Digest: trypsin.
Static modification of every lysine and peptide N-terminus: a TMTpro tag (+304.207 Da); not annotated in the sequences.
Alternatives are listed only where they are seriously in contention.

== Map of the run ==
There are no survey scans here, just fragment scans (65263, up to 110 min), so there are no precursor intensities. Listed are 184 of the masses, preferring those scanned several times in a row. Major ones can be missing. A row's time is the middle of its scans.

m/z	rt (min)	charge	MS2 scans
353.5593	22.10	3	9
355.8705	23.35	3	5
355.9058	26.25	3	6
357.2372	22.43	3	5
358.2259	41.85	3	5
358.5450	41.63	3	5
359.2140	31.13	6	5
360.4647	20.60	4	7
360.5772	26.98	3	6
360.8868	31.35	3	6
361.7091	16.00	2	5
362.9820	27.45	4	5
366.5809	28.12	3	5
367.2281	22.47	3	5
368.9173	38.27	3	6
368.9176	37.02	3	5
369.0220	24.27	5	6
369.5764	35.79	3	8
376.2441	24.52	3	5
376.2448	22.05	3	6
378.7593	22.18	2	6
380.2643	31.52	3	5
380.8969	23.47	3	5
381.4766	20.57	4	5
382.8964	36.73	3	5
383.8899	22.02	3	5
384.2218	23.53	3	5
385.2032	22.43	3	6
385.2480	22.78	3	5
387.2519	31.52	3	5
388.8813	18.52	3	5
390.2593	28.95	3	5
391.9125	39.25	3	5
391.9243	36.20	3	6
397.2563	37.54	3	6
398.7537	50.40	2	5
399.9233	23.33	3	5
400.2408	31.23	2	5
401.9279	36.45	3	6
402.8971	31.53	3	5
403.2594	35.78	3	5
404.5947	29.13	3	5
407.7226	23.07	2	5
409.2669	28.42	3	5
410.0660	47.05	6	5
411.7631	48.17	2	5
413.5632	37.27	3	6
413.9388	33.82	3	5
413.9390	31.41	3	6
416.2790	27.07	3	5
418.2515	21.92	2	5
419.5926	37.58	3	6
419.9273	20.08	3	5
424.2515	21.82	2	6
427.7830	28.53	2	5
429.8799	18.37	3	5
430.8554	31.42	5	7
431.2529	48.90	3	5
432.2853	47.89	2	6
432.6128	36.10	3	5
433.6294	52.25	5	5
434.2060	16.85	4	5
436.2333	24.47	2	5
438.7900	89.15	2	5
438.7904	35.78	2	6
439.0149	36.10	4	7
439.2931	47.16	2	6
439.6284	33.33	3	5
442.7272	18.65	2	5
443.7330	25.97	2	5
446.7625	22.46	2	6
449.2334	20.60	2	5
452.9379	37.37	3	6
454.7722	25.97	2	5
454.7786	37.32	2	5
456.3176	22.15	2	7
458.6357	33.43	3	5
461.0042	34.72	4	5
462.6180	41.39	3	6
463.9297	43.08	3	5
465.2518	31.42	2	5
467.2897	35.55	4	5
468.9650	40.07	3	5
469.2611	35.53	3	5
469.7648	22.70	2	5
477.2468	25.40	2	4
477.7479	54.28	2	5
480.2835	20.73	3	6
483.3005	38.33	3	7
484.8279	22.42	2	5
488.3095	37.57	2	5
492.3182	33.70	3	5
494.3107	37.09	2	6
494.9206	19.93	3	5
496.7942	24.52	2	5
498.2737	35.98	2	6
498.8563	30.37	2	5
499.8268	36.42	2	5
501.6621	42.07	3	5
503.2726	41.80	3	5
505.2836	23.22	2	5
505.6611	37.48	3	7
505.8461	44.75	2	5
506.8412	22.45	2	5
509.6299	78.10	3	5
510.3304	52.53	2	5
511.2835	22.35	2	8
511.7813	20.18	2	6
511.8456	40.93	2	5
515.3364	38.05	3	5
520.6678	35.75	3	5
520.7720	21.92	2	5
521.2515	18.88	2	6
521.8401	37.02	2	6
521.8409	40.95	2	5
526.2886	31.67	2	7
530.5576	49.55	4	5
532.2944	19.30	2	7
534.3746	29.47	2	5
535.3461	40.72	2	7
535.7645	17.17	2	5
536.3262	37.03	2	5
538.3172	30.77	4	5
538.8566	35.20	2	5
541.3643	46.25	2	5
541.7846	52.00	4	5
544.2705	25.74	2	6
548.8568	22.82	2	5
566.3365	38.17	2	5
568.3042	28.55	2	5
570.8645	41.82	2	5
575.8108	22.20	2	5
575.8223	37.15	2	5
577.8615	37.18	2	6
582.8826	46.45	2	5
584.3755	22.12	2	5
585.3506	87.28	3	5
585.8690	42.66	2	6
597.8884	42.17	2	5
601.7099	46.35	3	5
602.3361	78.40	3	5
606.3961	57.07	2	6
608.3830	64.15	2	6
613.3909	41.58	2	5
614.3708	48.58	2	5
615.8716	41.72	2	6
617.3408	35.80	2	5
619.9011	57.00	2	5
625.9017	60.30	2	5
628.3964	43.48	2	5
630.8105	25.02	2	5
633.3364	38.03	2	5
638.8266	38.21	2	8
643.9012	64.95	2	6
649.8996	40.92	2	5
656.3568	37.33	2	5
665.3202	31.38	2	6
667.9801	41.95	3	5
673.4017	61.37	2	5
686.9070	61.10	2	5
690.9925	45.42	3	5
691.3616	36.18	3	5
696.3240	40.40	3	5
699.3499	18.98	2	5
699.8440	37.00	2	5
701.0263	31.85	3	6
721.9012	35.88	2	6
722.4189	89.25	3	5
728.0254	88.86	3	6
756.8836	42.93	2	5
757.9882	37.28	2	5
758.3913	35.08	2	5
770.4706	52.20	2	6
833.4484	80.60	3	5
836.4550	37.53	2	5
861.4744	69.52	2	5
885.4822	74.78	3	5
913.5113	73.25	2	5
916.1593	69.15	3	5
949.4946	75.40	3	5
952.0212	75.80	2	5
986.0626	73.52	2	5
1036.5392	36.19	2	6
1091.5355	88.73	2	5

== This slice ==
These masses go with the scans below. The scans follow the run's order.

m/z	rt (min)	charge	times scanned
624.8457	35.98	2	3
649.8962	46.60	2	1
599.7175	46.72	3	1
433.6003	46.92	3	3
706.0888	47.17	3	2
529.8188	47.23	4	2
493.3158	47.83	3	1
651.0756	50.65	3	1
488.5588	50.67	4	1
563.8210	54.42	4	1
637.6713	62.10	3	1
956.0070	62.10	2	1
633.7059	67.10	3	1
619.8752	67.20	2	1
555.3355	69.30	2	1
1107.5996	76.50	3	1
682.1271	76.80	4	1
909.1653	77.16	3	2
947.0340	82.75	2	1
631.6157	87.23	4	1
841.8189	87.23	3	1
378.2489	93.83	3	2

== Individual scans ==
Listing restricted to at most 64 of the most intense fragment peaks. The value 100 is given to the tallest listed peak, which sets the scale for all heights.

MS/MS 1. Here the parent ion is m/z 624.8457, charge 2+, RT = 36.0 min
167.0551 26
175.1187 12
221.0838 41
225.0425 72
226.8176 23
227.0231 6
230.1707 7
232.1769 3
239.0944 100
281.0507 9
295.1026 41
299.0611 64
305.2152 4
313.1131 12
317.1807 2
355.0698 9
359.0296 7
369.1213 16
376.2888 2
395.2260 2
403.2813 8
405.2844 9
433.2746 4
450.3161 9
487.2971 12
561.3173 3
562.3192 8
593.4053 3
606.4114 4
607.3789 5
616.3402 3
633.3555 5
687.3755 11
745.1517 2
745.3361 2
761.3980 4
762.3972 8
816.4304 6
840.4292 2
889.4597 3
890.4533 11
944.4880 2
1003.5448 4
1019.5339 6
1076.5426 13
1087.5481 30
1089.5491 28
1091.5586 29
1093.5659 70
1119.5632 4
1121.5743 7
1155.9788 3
Putative peptide: QEAEQLAR 0.90
Explained peaks: 175.12 y1; 305.22 intact tag; 405.28 a1; 433.27 b1; 487.30 y4; 562.32 b2; 616.34 y5; 633.36 b3; 687.38 y6; 762.40 b4; 816.43 y7; 890.45 b5; 1003.54 b6

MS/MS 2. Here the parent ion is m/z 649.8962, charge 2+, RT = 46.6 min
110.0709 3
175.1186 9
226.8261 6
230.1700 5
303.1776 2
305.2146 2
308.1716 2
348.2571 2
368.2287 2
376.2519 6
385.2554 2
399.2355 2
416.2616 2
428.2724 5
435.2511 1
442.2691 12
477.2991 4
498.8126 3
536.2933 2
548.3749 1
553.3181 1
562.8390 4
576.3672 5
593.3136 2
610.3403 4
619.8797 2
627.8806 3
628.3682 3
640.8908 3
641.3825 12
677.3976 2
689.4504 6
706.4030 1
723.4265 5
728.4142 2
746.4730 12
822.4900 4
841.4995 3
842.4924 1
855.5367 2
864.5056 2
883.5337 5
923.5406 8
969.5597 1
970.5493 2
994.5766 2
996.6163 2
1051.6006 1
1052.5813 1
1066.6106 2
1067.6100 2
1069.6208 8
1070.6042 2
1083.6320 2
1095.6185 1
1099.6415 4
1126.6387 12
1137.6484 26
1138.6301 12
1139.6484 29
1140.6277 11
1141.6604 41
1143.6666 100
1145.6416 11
Putative peptide: ATVLGHIQR 0.99
Explained peaks: 110.07 H immonium; 175.12 y1; 303.18 y2; 305.21 intact tag; 308.17 internal LGH; 348.26 a1; 376.25 b1; 399.24 y3-17; 416.26 y3; 442.27 b6^2; 477.30 b2; 498.81 b7^2; 536.29 y4-17; 548.37 a3; 553.32 y4; 562.84 b8^2; 576.37 b3; 593.31 y5-17; 610.34 y5; 640.89 precursor-18^2; 641.38 precursor-17^2; 689.45 b4; 706.40 y6-17; 723.43 y6; 746.47 b5; 822.49 y7; 855.54 a6; 883.53 b6; 923.54 y8; 996.62 b7

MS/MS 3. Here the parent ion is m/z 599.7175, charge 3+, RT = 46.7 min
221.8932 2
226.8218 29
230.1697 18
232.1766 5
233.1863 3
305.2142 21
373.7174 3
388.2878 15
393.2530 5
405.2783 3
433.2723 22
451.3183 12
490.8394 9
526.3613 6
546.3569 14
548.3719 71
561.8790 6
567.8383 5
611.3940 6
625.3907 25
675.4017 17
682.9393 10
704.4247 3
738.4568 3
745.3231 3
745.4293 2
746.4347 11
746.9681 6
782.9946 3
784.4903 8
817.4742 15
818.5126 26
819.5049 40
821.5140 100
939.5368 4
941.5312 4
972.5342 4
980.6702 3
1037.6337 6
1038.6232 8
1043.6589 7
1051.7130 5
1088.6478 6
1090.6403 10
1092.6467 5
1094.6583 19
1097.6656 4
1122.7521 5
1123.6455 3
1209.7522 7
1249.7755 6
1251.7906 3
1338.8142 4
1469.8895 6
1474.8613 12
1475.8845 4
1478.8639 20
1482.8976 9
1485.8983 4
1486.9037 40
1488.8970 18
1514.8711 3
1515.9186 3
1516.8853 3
Putative peptide: QIEAAKPK 0.99
Explained peaks: 305.21 intact tag; 405.28 a1; 433.27 b1; 451.32 y1; 490.84 y3^2; 526.36 y4^2; 546.36 b2; 548.37 y2; 561.88 y5^2; 625.39 b6^2; 675.40 b3; 682.94 y7^2; 704.42 internal EAAK; 746.43 b4; 817.47 b5; 980.67 y3; 1051.71 y4; 1122.75 y5; 1249.78 b6; 1251.79 y6

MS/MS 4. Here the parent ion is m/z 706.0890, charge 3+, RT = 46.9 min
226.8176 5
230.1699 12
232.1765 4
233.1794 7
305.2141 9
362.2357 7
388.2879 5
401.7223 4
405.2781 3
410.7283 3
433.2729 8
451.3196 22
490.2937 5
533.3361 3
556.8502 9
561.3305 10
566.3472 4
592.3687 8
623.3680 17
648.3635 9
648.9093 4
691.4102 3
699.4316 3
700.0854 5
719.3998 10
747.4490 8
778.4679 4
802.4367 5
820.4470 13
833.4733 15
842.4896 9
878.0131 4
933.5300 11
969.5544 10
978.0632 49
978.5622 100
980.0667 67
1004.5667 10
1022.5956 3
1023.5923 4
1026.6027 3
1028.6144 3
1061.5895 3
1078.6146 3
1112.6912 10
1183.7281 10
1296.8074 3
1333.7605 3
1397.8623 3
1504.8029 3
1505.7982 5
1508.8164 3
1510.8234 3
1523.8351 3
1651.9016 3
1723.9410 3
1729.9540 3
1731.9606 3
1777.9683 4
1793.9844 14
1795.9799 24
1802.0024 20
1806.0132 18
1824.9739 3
Putative peptide: GAGASATLAGKGDK 0.99
Explained peaks: 305.21 intact tag; 362.24 b1; 405.28 a2; 433.27 b2; 451.32 y1; 490.29 b3; 533.34 a4; 556.85 y5^2; 561.33 b4; 566.35 y2; 592.37 y6^2; 623.37 y3; 648.36 b5; 648.91 y7^2; 699.43 y8^2; 700.09 precursor-18^3; 719.40 b6; 747.45 b11^2; 778.47 y10^2; 802.44 b7-18; 820.45 b7; 833.47 b13^2; 842.49 y12^2; 878.01 y13^2; 933.53 b8; 1004.57 b9; 1061.59 b10; 1112.69 y5; 1183.73 y6; 1296.81 y7; 1397.86 y8

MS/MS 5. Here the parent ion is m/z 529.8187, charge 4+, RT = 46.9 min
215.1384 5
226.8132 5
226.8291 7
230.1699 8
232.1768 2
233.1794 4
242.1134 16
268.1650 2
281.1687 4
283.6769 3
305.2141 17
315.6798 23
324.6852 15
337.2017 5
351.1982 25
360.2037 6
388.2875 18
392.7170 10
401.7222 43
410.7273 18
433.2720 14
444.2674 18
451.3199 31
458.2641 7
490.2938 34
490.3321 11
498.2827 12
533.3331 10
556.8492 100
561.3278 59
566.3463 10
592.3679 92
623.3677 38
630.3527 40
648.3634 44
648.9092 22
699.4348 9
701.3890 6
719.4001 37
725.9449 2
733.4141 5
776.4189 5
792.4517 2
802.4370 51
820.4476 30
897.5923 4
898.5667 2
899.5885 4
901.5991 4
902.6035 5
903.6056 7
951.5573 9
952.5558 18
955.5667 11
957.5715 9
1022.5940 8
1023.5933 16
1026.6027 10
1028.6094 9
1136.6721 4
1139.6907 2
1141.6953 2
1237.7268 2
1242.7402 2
Same neutral mass as scan 4, at another charge and at about the same time. The peaks in common include that scan's b7, y1, y2, y3, y5^2, y6^2, y7^2 and y8^2.
Putative peptide: GAGASATLAGKGDK 0.99
Explained peaks: 215.14 internal TL; 283.68 y2^2; 305.21 intact tag; 433.27 b2; 451.32 y1; 490.29 b3; 490.33 internal GK; 533.33 a4; 556.85 y5^2; 561.33 b4; 566.35 y2; 592.37 y6^2; 623.37 y3; 630.35 b5-18; 648.36 b5; 648.91 y7^2; 699.43 y8^2; 701.39 b6-18; 719.40 b6; 725.94 y9-18^2; 792.45 a7; 802.44 b7-18; 820.45 b7

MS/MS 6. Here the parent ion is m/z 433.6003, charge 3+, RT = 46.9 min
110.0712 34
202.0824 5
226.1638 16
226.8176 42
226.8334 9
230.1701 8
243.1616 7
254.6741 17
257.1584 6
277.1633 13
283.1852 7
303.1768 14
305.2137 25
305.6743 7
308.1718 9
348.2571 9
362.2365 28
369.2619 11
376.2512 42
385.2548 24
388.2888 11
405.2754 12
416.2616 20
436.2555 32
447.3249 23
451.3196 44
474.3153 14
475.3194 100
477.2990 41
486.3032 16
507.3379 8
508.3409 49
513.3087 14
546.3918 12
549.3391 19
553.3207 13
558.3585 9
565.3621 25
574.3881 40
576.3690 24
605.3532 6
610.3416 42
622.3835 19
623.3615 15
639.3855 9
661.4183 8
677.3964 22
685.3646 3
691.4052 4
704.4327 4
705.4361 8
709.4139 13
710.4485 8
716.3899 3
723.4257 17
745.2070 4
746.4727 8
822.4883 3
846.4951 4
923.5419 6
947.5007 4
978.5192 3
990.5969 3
The same neutral mass as scan 2, in a different charge state and at about the same time. Recurring here: scan 2's b5, y2, y3, y4, y5, y6, y7 and y8.
Putative peptide: ATVLGHIQR 0.99
Explained peaks: 110.07 H immonium; 277.16 y4^2; 303.18 y2; 305.21 intact tag; 305.67 y5^2; 308.17 internal LGH; 348.26 a1; 376.25 b1; 416.26 y3; 477.30 b2; 553.32 y4; 558.36 b3-18; 576.37 b3; 610.34 y5; 723.43 y6; 746.47 b5; 822.49 y7; 923.54 y8
Probably co-isolated: MLQHTPIR [z=3] - 385.25 y3; 486.30 y4; 549.34 b2; 623.36 y5; 677.40 b3

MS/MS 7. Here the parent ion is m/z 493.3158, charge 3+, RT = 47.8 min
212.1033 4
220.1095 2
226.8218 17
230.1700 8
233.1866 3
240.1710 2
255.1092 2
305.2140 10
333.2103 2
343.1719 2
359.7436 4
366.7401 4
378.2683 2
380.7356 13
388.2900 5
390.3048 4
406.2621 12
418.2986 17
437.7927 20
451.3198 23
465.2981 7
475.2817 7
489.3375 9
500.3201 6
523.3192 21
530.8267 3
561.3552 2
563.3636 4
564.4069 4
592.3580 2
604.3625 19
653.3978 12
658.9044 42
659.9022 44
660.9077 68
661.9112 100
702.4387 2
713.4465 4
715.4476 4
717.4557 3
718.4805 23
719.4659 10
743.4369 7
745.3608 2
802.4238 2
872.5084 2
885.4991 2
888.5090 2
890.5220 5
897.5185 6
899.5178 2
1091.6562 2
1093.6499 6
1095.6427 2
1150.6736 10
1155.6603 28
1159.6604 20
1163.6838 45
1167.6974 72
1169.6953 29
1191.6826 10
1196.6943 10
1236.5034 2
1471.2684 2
Putative peptide: LADRPGIK 0.99
Explained peaks: 305.21 intact tag; 359.74 y4^2; 380.74 b4^2; 390.30 a1; 418.30 b1; 437.79 y5^2; 451.32 y1; 489.34 b2; 530.83 y7^2; 564.41 y2; 604.36 b3; 718.48 y4; 743.44 b4-17; 897.52 b6-17

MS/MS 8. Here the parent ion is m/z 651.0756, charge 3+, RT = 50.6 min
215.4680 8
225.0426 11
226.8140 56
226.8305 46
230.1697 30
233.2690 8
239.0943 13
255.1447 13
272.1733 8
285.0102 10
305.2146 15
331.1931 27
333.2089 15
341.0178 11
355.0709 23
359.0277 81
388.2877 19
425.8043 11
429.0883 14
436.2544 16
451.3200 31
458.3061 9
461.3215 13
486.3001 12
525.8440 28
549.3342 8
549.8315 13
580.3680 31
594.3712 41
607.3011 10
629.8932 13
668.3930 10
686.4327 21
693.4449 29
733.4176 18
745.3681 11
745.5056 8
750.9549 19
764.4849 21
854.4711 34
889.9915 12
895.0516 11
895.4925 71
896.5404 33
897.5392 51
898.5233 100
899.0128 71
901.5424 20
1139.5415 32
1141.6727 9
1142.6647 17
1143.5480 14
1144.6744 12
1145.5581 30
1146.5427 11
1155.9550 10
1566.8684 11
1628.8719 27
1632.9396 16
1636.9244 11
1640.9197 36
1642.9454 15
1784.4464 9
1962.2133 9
Putative peptide: KLAEHALEK 0.99
Explained peaks: 305.21 intact tag; 425.80 b2^2; 451.32 y1; 461.32 b3^2; 525.84 b4^2; 580.37 y2; 594.37 b5^2; 629.89 b6^2; 686.43 b7^2; 693.44 y3; 750.95 b8^2; 764.48 y4; 901.54 y5

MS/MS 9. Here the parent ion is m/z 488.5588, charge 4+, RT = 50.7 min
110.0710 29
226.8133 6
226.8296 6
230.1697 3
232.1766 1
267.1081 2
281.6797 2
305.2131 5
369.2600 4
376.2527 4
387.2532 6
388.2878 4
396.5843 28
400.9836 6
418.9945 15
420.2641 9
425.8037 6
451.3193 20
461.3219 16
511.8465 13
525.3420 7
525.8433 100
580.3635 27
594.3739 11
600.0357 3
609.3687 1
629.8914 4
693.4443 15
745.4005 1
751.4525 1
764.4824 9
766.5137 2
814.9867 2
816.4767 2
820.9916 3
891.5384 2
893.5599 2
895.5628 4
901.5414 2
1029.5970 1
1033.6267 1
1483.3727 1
The same neutral mass as scan 8, at another charge and at about the same time. Shared peaks include that scan's b4^2, b5^2, b6^2, y1, y2, y3, y4 and y5.
Putative peptide: KLAEHALEK 0.99
Explained peaks: 110.07 H immonium; 267.11 internal EH; 281.68 y2-18^2; 305.21 intact tag; 369.26 b1^2; 396.58 b5^3; 420.26 b6^3; 425.80 b2^2; 451.32 y1; 461.32 b3^2; 525.84 b4^2; 580.36 y2; 594.37 b5^2; 629.89 b6^2; 693.44 y3; 764.48 y4; 901.54 y5

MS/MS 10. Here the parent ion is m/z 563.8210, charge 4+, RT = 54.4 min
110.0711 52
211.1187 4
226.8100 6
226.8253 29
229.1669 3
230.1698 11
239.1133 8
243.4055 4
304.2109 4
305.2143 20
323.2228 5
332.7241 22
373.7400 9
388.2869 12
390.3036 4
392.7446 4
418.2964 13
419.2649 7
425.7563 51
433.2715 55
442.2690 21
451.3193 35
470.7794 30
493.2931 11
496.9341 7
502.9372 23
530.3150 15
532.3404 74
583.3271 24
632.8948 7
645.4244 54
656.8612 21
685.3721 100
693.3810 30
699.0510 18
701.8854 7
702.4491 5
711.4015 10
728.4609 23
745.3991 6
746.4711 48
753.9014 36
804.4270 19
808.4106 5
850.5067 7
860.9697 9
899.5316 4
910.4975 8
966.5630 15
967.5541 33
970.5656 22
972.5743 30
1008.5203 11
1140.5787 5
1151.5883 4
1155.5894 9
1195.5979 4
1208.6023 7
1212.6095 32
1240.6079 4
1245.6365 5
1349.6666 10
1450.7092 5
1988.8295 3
Putative peptide: QVLTHGFTVDGQ(deam)GRK 0.95
Explained peaks: 110.07 H immonium; 211.12 internal TH-28; 239.11 internal TH; 304.21 y2^2; 305.21 intact tag; 332.72 y3^2; 425.76 y5^2; 433.27 b1; 442.27 b5^2; 451.32 y1; 470.78 b6^2; 502.94 y11^3; 532.34 b2; 583.33 y8^2; 645.42 b3; 656.86 y9^2; 685.37 y10^2; 701.89 b10^2; 728.46 b4-18; 746.47 b4; 753.90 y11^2; 804.43 y12^2; 850.51 y5; 860.97 y13^2; 910.50 y14^2

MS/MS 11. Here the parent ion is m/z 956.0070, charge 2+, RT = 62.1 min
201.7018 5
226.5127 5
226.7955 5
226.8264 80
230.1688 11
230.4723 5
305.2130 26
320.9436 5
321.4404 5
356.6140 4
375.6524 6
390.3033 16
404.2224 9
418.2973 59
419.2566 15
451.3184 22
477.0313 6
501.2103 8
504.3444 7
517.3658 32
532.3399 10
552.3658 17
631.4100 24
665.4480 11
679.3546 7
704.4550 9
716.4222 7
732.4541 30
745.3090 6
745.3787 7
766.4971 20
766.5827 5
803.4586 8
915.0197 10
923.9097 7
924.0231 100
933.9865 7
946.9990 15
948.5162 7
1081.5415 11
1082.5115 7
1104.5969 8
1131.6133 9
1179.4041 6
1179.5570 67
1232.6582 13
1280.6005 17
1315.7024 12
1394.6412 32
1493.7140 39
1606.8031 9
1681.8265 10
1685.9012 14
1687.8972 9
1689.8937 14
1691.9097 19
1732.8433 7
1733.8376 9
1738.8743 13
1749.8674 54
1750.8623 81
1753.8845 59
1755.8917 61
Putative peptide: LVNTPSGMQFQTQR 0.99
Explained peaks: 305.21 intact tag; 390.30 a1; 404.22 y3; 418.30 b1; 501.21 internal PSGMQ; 517.37 b2; 631.41 b3; 679.35 y5; 732.45 b4; 947.00 precursor-18^2; 1082.51 y9; 1104.60 b8; 1179.56 y10; 1232.66 b9; 1280.60 y11; 1394.64 y12; 1493.71 y13

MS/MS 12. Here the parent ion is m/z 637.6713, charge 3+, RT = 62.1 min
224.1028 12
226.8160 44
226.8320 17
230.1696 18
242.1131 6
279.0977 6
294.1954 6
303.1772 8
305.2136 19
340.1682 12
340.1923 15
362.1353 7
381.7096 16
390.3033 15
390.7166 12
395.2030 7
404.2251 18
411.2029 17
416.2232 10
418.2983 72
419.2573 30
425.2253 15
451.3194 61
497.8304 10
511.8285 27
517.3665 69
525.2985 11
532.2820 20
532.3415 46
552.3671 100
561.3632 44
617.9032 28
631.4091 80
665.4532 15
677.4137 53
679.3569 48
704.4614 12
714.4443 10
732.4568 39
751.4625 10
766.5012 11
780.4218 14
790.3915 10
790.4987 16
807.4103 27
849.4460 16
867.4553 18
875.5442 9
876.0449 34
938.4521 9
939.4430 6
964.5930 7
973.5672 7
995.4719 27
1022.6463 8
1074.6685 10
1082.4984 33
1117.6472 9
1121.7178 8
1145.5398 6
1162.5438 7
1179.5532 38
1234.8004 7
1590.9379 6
Same neutral mass as scan 11, in a different charge state and at about the same time. The peaks in common include scan 11's b1, b2, b3, b4, y3, y5, y9 and y10.
Putative peptide: LVNTPSGMQFQTQR 0.99
Explained peaks: 224.10 internal PSG-18; 242.11 internal PSG; 303.18 y2; 305.21 intact tag; 390.30 a1; 395.20 y6-18^2; 404.23 y3; 418.30 b1; 517.37 b2; 532.28 y4; 631.41 b3; 679.36 y5; 704.46 a4; 714.44 b4-18; 732.46 b4; 807.41 y6; 938.45 y7; 973.57 b7; 995.47 y8; 1082.50 y9; 1179.55 y10
Probably co-isolated: NLM(ox)TSYDTLTK [z=3] - 451.32 y1; 532.34 b2; 552.37 y2; 665.45 y3; 766.50 y4; 780.42 b4; 867.46 b5; 1145.54 b7

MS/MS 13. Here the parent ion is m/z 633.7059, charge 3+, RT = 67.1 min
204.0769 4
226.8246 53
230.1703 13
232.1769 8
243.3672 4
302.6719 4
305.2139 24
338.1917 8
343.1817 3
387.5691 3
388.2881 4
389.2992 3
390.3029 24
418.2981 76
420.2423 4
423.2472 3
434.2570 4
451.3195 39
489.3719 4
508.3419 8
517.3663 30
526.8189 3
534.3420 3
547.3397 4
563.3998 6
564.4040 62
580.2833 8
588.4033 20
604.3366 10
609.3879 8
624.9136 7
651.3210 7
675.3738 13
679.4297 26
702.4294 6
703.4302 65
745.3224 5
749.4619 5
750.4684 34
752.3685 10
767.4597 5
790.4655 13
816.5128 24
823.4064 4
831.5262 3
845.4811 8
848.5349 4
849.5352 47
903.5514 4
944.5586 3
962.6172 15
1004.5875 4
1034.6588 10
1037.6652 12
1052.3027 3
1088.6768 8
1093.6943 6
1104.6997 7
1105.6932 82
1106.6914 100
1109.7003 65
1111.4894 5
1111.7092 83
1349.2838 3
Putative peptide: ELVSGLTQSATGK 0.85
Explained peaks: 305.21 intact tag; 434.26 b1; 451.32 y1; 508.34 y2; 547.34 b2; 609.39 y3; 767.46 y5; 790.47 b5; 903.55 b6; 1004.59 b7

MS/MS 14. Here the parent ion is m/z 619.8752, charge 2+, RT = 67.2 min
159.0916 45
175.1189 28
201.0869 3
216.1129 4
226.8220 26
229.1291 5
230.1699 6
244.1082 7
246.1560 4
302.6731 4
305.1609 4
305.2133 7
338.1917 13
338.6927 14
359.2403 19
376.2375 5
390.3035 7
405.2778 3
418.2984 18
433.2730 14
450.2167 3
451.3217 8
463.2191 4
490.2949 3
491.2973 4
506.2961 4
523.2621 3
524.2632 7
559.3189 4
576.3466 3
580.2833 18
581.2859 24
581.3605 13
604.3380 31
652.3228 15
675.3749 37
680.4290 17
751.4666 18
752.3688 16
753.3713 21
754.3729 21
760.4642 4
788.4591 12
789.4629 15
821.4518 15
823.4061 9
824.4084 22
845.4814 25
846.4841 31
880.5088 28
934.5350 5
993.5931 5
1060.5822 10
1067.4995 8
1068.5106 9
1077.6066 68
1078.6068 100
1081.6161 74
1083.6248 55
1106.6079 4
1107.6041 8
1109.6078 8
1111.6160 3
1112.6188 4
Putative peptide: LYVAEIAR 0.99
Explained peaks: 175.12 y1; 229.13 y2-17; 246.16 y2; 305.21 intact tag; 359.24 y3; 390.30 a1; 418.30 b1; 559.32 y5; 581.36 b2; 680.43 b3; 751.47 b4; 821.45 y7; 880.51 b5; 993.59 b6
Probably co-isolated: QGNALGWATAGGSGFR [z=3] - 490.29 b2; 523.26 y5; 580.28 y6; 604.34 b3; 675.37 b4; 752.37 y8; 788.46 b5; 823.41 y9; 845.48 b6

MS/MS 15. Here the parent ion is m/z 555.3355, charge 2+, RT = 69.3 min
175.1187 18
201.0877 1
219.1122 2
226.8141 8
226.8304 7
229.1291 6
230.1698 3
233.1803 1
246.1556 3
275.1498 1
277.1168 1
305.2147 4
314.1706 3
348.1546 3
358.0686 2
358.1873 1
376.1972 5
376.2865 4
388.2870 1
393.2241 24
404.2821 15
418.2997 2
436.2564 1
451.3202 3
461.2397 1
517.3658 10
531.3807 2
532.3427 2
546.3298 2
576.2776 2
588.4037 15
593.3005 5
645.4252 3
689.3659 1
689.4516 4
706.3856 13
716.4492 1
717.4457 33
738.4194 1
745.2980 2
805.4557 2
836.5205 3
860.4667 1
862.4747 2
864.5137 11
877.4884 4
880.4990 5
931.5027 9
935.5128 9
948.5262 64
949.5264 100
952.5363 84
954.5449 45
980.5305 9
Putative peptide: VLAEFAR 0.99
Explained peaks: 175.12 y1; 229.13 y2-17; 246.16 y2; 305.21 intact tag; 314.17 internal LAE; 348.15 internal AEF; 376.20 y3-17; 376.29 a1; 393.22 y3; 404.28 b1; 461.24 internal LAEF; 517.37 b2; 546.33 precursor-18^2; 576.28 y5-17; 588.40 b3; 593.30 y5; 689.37 y6-17; 689.45 a4; 706.39 y6; 717.45 b4; 836.52 a5; 864.51 b5

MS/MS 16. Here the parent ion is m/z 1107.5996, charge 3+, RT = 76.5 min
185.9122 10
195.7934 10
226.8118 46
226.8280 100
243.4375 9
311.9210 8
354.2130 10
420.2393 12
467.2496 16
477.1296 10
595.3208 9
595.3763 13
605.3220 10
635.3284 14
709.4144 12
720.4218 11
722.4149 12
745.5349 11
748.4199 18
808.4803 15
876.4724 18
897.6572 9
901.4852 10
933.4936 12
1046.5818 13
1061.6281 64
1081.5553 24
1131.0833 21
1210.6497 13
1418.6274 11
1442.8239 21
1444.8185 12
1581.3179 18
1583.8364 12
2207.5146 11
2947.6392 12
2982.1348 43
Putative peptide: DSQIQGLYFVGAGTHPGAGVPGVVNSGK 0.90
Explained peaks: 420.24 b1; 595.38 y3; 635.33 b3; 709.41 y4; 720.42 a4; 748.42 b4; 808.48 y5; 876.47 b5; 933.49 b6; 1046.58 b7; 1061.63 y8; 1442.82 y13; 1583.84 b12

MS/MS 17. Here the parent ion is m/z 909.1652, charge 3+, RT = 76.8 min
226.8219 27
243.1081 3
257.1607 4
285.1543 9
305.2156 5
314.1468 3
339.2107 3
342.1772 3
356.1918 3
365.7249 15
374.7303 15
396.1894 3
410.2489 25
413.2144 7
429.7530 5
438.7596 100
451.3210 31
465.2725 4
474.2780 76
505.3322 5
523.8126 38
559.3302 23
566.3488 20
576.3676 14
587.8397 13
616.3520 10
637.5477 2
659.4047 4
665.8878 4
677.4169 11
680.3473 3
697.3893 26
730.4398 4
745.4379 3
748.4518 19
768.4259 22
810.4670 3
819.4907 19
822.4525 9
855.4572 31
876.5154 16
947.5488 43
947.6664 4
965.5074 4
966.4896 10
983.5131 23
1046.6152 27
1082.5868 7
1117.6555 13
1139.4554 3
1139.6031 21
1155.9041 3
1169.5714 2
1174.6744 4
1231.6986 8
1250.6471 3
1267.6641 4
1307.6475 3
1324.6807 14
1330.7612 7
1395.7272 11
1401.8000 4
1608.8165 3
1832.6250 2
Putative peptide: SLATAAGAVAGGVAGQGVQSAMN(deam)K 0.99
Explained peaks: 243.11 internal GQG; 285.15 internal QGV; 305.22 intact tag; 314.15 internal AGQG; 342.18 internal GQGV; 356.19 internal VAGQ; 413.21 internal QGVQ; 451.32 y1; 505.33 b2; 566.35 y2; 576.37 b3; 659.40 b4-18; 677.42 b4; 697.39 y3; 730.44 b5-18; 748.45 b5; 768.43 y4; 819.49 b6; 855.46 y5; 876.52 b7; 947.55 b8; 965.51 y6-18; 966.49 y6-17; 983.51 y6; 1046.62 b9; 1082.59 y7; 1117.66 b10; 1139.60 y8; 1174.67 b11; 1231.70 b12; 1250.65 y9-17; 1267.66 y9; 1307.65 y10-17; 1324.68 y10; 1330.76 b13; 1395.73 y11; 1401.80 b14; 1608.82 y14

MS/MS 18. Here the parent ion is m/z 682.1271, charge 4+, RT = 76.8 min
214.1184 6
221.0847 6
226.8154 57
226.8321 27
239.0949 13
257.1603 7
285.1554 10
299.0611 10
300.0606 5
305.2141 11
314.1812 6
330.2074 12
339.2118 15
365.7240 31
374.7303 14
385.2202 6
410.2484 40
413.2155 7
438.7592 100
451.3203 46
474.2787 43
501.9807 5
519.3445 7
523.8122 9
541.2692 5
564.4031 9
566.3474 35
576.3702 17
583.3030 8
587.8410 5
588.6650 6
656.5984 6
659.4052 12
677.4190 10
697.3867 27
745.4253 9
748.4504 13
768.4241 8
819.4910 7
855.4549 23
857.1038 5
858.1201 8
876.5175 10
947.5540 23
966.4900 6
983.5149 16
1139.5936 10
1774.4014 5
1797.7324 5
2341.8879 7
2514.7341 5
Same neutral mass as scan 17, at another charge and at about the same time. Recurring here: scan 17's b8, y1, y2, y3, y4, y5, y6 and y8.
Putative peptide: SLATAAGAVAGGVAGQGVQSAMN(deam)K 0.99
Explained peaks: 214.12 internal GGV; 285.16 internal QGV; 305.21 intact tag; 413.22 internal QGVQ; 451.32 y1; 566.35 y2; 576.37 b3; 659.41 b4-18; 677.42 b4; 697.39 y3; 748.45 b5; 768.42 y4; 819.49 b6; 855.45 y5; 876.52 b7; 947.55 b8; 966.49 y6-17; 983.51 y6; 1139.59 y8

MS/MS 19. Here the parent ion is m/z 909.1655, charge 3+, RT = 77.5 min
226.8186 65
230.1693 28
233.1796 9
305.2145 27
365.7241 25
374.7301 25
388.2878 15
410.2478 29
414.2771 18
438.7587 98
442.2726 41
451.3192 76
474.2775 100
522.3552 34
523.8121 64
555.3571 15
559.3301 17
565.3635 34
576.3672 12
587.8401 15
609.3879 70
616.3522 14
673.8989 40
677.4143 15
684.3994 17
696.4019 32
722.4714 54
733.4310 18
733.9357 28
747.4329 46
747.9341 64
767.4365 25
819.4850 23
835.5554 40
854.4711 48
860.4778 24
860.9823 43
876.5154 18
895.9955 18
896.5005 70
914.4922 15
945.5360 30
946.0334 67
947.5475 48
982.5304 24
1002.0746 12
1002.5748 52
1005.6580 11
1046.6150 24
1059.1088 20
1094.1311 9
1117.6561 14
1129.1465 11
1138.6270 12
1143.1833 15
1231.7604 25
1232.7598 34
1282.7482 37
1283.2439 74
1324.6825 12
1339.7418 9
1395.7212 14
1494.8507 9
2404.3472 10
Same precursor as scan 17. A modification may sit on another residue here, which would move the fragments between the two sites. Recurring here: scan 17's b6, b7, b8, b9, b10, y1, y10 and y11.
Putative peptide: SLATAAGAVAGGVAGQ(deam)GVQSAMNK 0.95
Explained peaks: 305.21 intact tag; 451.32 y1; 565.36 y2; 576.37 b3; 677.41 b4; 696.40 y3; 767.44 y4; 819.49 b6; 854.47 y5; 876.52 b7; 947.55 b8; 982.53 y6; 1046.62 b9; 1117.66 b10; 1138.63 y8; 1324.68 y10; 1395.72 y11

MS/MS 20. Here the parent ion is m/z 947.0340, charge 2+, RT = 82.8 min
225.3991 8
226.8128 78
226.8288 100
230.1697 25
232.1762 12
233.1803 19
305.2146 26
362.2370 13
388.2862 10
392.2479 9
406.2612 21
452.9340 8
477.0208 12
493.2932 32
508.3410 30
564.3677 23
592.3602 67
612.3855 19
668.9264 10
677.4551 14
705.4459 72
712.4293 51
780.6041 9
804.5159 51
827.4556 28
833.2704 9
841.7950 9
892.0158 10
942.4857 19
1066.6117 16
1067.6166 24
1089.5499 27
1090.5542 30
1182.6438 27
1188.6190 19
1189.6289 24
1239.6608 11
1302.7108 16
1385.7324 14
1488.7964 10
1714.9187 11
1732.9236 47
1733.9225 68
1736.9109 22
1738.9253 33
Putative peptide: TSVLVFDDGFGK 0.99
Explained peaks: 305.21 intact tag; 406.26 b1; 493.29 b2; 508.34 y2; 564.37 a3; 592.36 b3; 677.46 a4; 705.45 b4; 712.43 y4; 804.52 b5; 827.46 y5; 942.49 y6; 1066.61 b7; 1089.55 y7; 1090.55 y7 isotope; 1188.62 y8; 1189.63 y8 isotope; 1385.73 b10

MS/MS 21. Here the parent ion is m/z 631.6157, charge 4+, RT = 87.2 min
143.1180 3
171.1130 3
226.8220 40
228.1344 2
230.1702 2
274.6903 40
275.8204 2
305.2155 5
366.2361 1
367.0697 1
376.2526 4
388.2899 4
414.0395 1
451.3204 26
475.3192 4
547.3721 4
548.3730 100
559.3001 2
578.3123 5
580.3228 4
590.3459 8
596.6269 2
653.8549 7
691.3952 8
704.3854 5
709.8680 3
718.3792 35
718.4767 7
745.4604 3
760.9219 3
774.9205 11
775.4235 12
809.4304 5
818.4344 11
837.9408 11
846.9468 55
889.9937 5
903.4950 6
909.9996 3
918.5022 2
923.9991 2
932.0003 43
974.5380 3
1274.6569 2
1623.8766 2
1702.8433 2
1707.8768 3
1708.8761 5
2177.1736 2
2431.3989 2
Putative peptide: AVDNALRDFELSGIGLPK 0.99
Explained peaks: 143.12 internal GI-28; 171.11 internal GI; 228.13 internal GIG; 274.69 y2^2; 305.22 intact tag; 376.25 b1; 451.32 y1; 475.32 b2; 548.37 y2; 580.32 b8^2; 590.35 b3; 653.85 b9^2; 704.39 b4; 709.87 b10-17^2; 718.38 b10^2; 718.48 y4; 774.92 b11^2; 775.42 b5; 809.43 b12-18^2; 818.43 b12^2; 837.94 b13-18^2; 846.95 b13^2; 903.50 b14^2; 932.00 b15^2

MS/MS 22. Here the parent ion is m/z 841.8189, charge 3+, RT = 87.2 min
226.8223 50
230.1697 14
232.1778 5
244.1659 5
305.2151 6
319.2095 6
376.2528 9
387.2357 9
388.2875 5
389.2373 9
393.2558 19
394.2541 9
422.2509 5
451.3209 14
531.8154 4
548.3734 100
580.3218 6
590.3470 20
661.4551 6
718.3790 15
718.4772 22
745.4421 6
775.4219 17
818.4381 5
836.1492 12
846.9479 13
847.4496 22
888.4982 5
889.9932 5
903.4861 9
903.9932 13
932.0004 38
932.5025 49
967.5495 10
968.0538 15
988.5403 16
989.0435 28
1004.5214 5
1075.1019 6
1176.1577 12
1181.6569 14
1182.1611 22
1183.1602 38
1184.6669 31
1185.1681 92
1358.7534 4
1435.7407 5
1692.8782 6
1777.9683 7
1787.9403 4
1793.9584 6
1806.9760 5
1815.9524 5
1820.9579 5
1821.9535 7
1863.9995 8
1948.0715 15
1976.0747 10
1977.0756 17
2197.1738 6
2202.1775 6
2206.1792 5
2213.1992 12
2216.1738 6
The same neutral mass as scan 21, at another charge and at about the same time. The peaks in common include that scan's b10^2, b12^2, b13^2, b14^2, b15^2, y1, y2 and y4.
Putative peptide: AVDNALRDFELSGIGLPK 0.99
Explained peaks: 305.22 intact tag; 376.25 b1; 451.32 y1; 548.37 y2; 580.32 b8^2; 590.35 b3; 661.46 y3; 718.38 b10^2; 718.48 y4; 775.42 b5; 818.44 b12^2; 836.15 precursor-17^3; 846.95 b13^2; 847.45 b13^2 isotope; 888.50 b6; 903.49 b14^2; 903.99 b14^2 isotope; 932.00 b15^2; 932.50 b15^2 isotope; 967.55 y15^2; 968.05 y15^2 isotope; 988.54 b16^2; 989.04 b16^2 isotope; 1435.74 b10; 1692.88 b13; 1787.94 b14-18; 1948.07 a16; 1976.07 b16; 1977.08 b16 isotope

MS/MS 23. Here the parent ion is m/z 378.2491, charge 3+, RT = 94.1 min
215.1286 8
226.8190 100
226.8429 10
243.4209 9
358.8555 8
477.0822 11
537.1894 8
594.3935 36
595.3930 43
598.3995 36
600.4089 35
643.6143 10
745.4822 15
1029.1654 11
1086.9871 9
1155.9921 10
Putative peptide: no peptide assigned

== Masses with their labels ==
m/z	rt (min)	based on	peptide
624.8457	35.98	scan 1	QEAEQLAR
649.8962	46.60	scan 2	ATVLGHIQR
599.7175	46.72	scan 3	QIEAAKPK
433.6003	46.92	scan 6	ATVLGHIQR
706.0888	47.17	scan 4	GAGASATLAGKGDK
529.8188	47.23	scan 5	GAGASATLAGKGDK
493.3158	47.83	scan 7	LADRPGIK
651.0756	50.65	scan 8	KLAEHALEK
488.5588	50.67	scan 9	KLAEHALEK
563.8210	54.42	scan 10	QVLTHGFTVDGQ(deam)GRK
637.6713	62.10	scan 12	LVNTPSGMQFQTQR
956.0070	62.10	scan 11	LVNTPSGMQFQTQR
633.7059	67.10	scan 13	ELVSGLTQSATGK
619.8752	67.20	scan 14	LYVAEIAR
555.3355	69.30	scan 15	VLAEFAR
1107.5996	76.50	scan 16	DSQIQGLYFVGAGTHPGAGVPGVVNSGK
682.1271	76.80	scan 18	SLATAAGAVAGGVAGQGVQSAMN(deam)K
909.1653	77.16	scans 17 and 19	SLATAAGAVAGGVAGQGVQSAMN(deam)K
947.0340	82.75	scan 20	TSVLVFDDGFGK
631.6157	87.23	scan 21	AVDNALRDFELSGIGLPK
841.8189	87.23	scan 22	AVDNALRDFELSGIGLPK
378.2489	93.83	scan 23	unassigned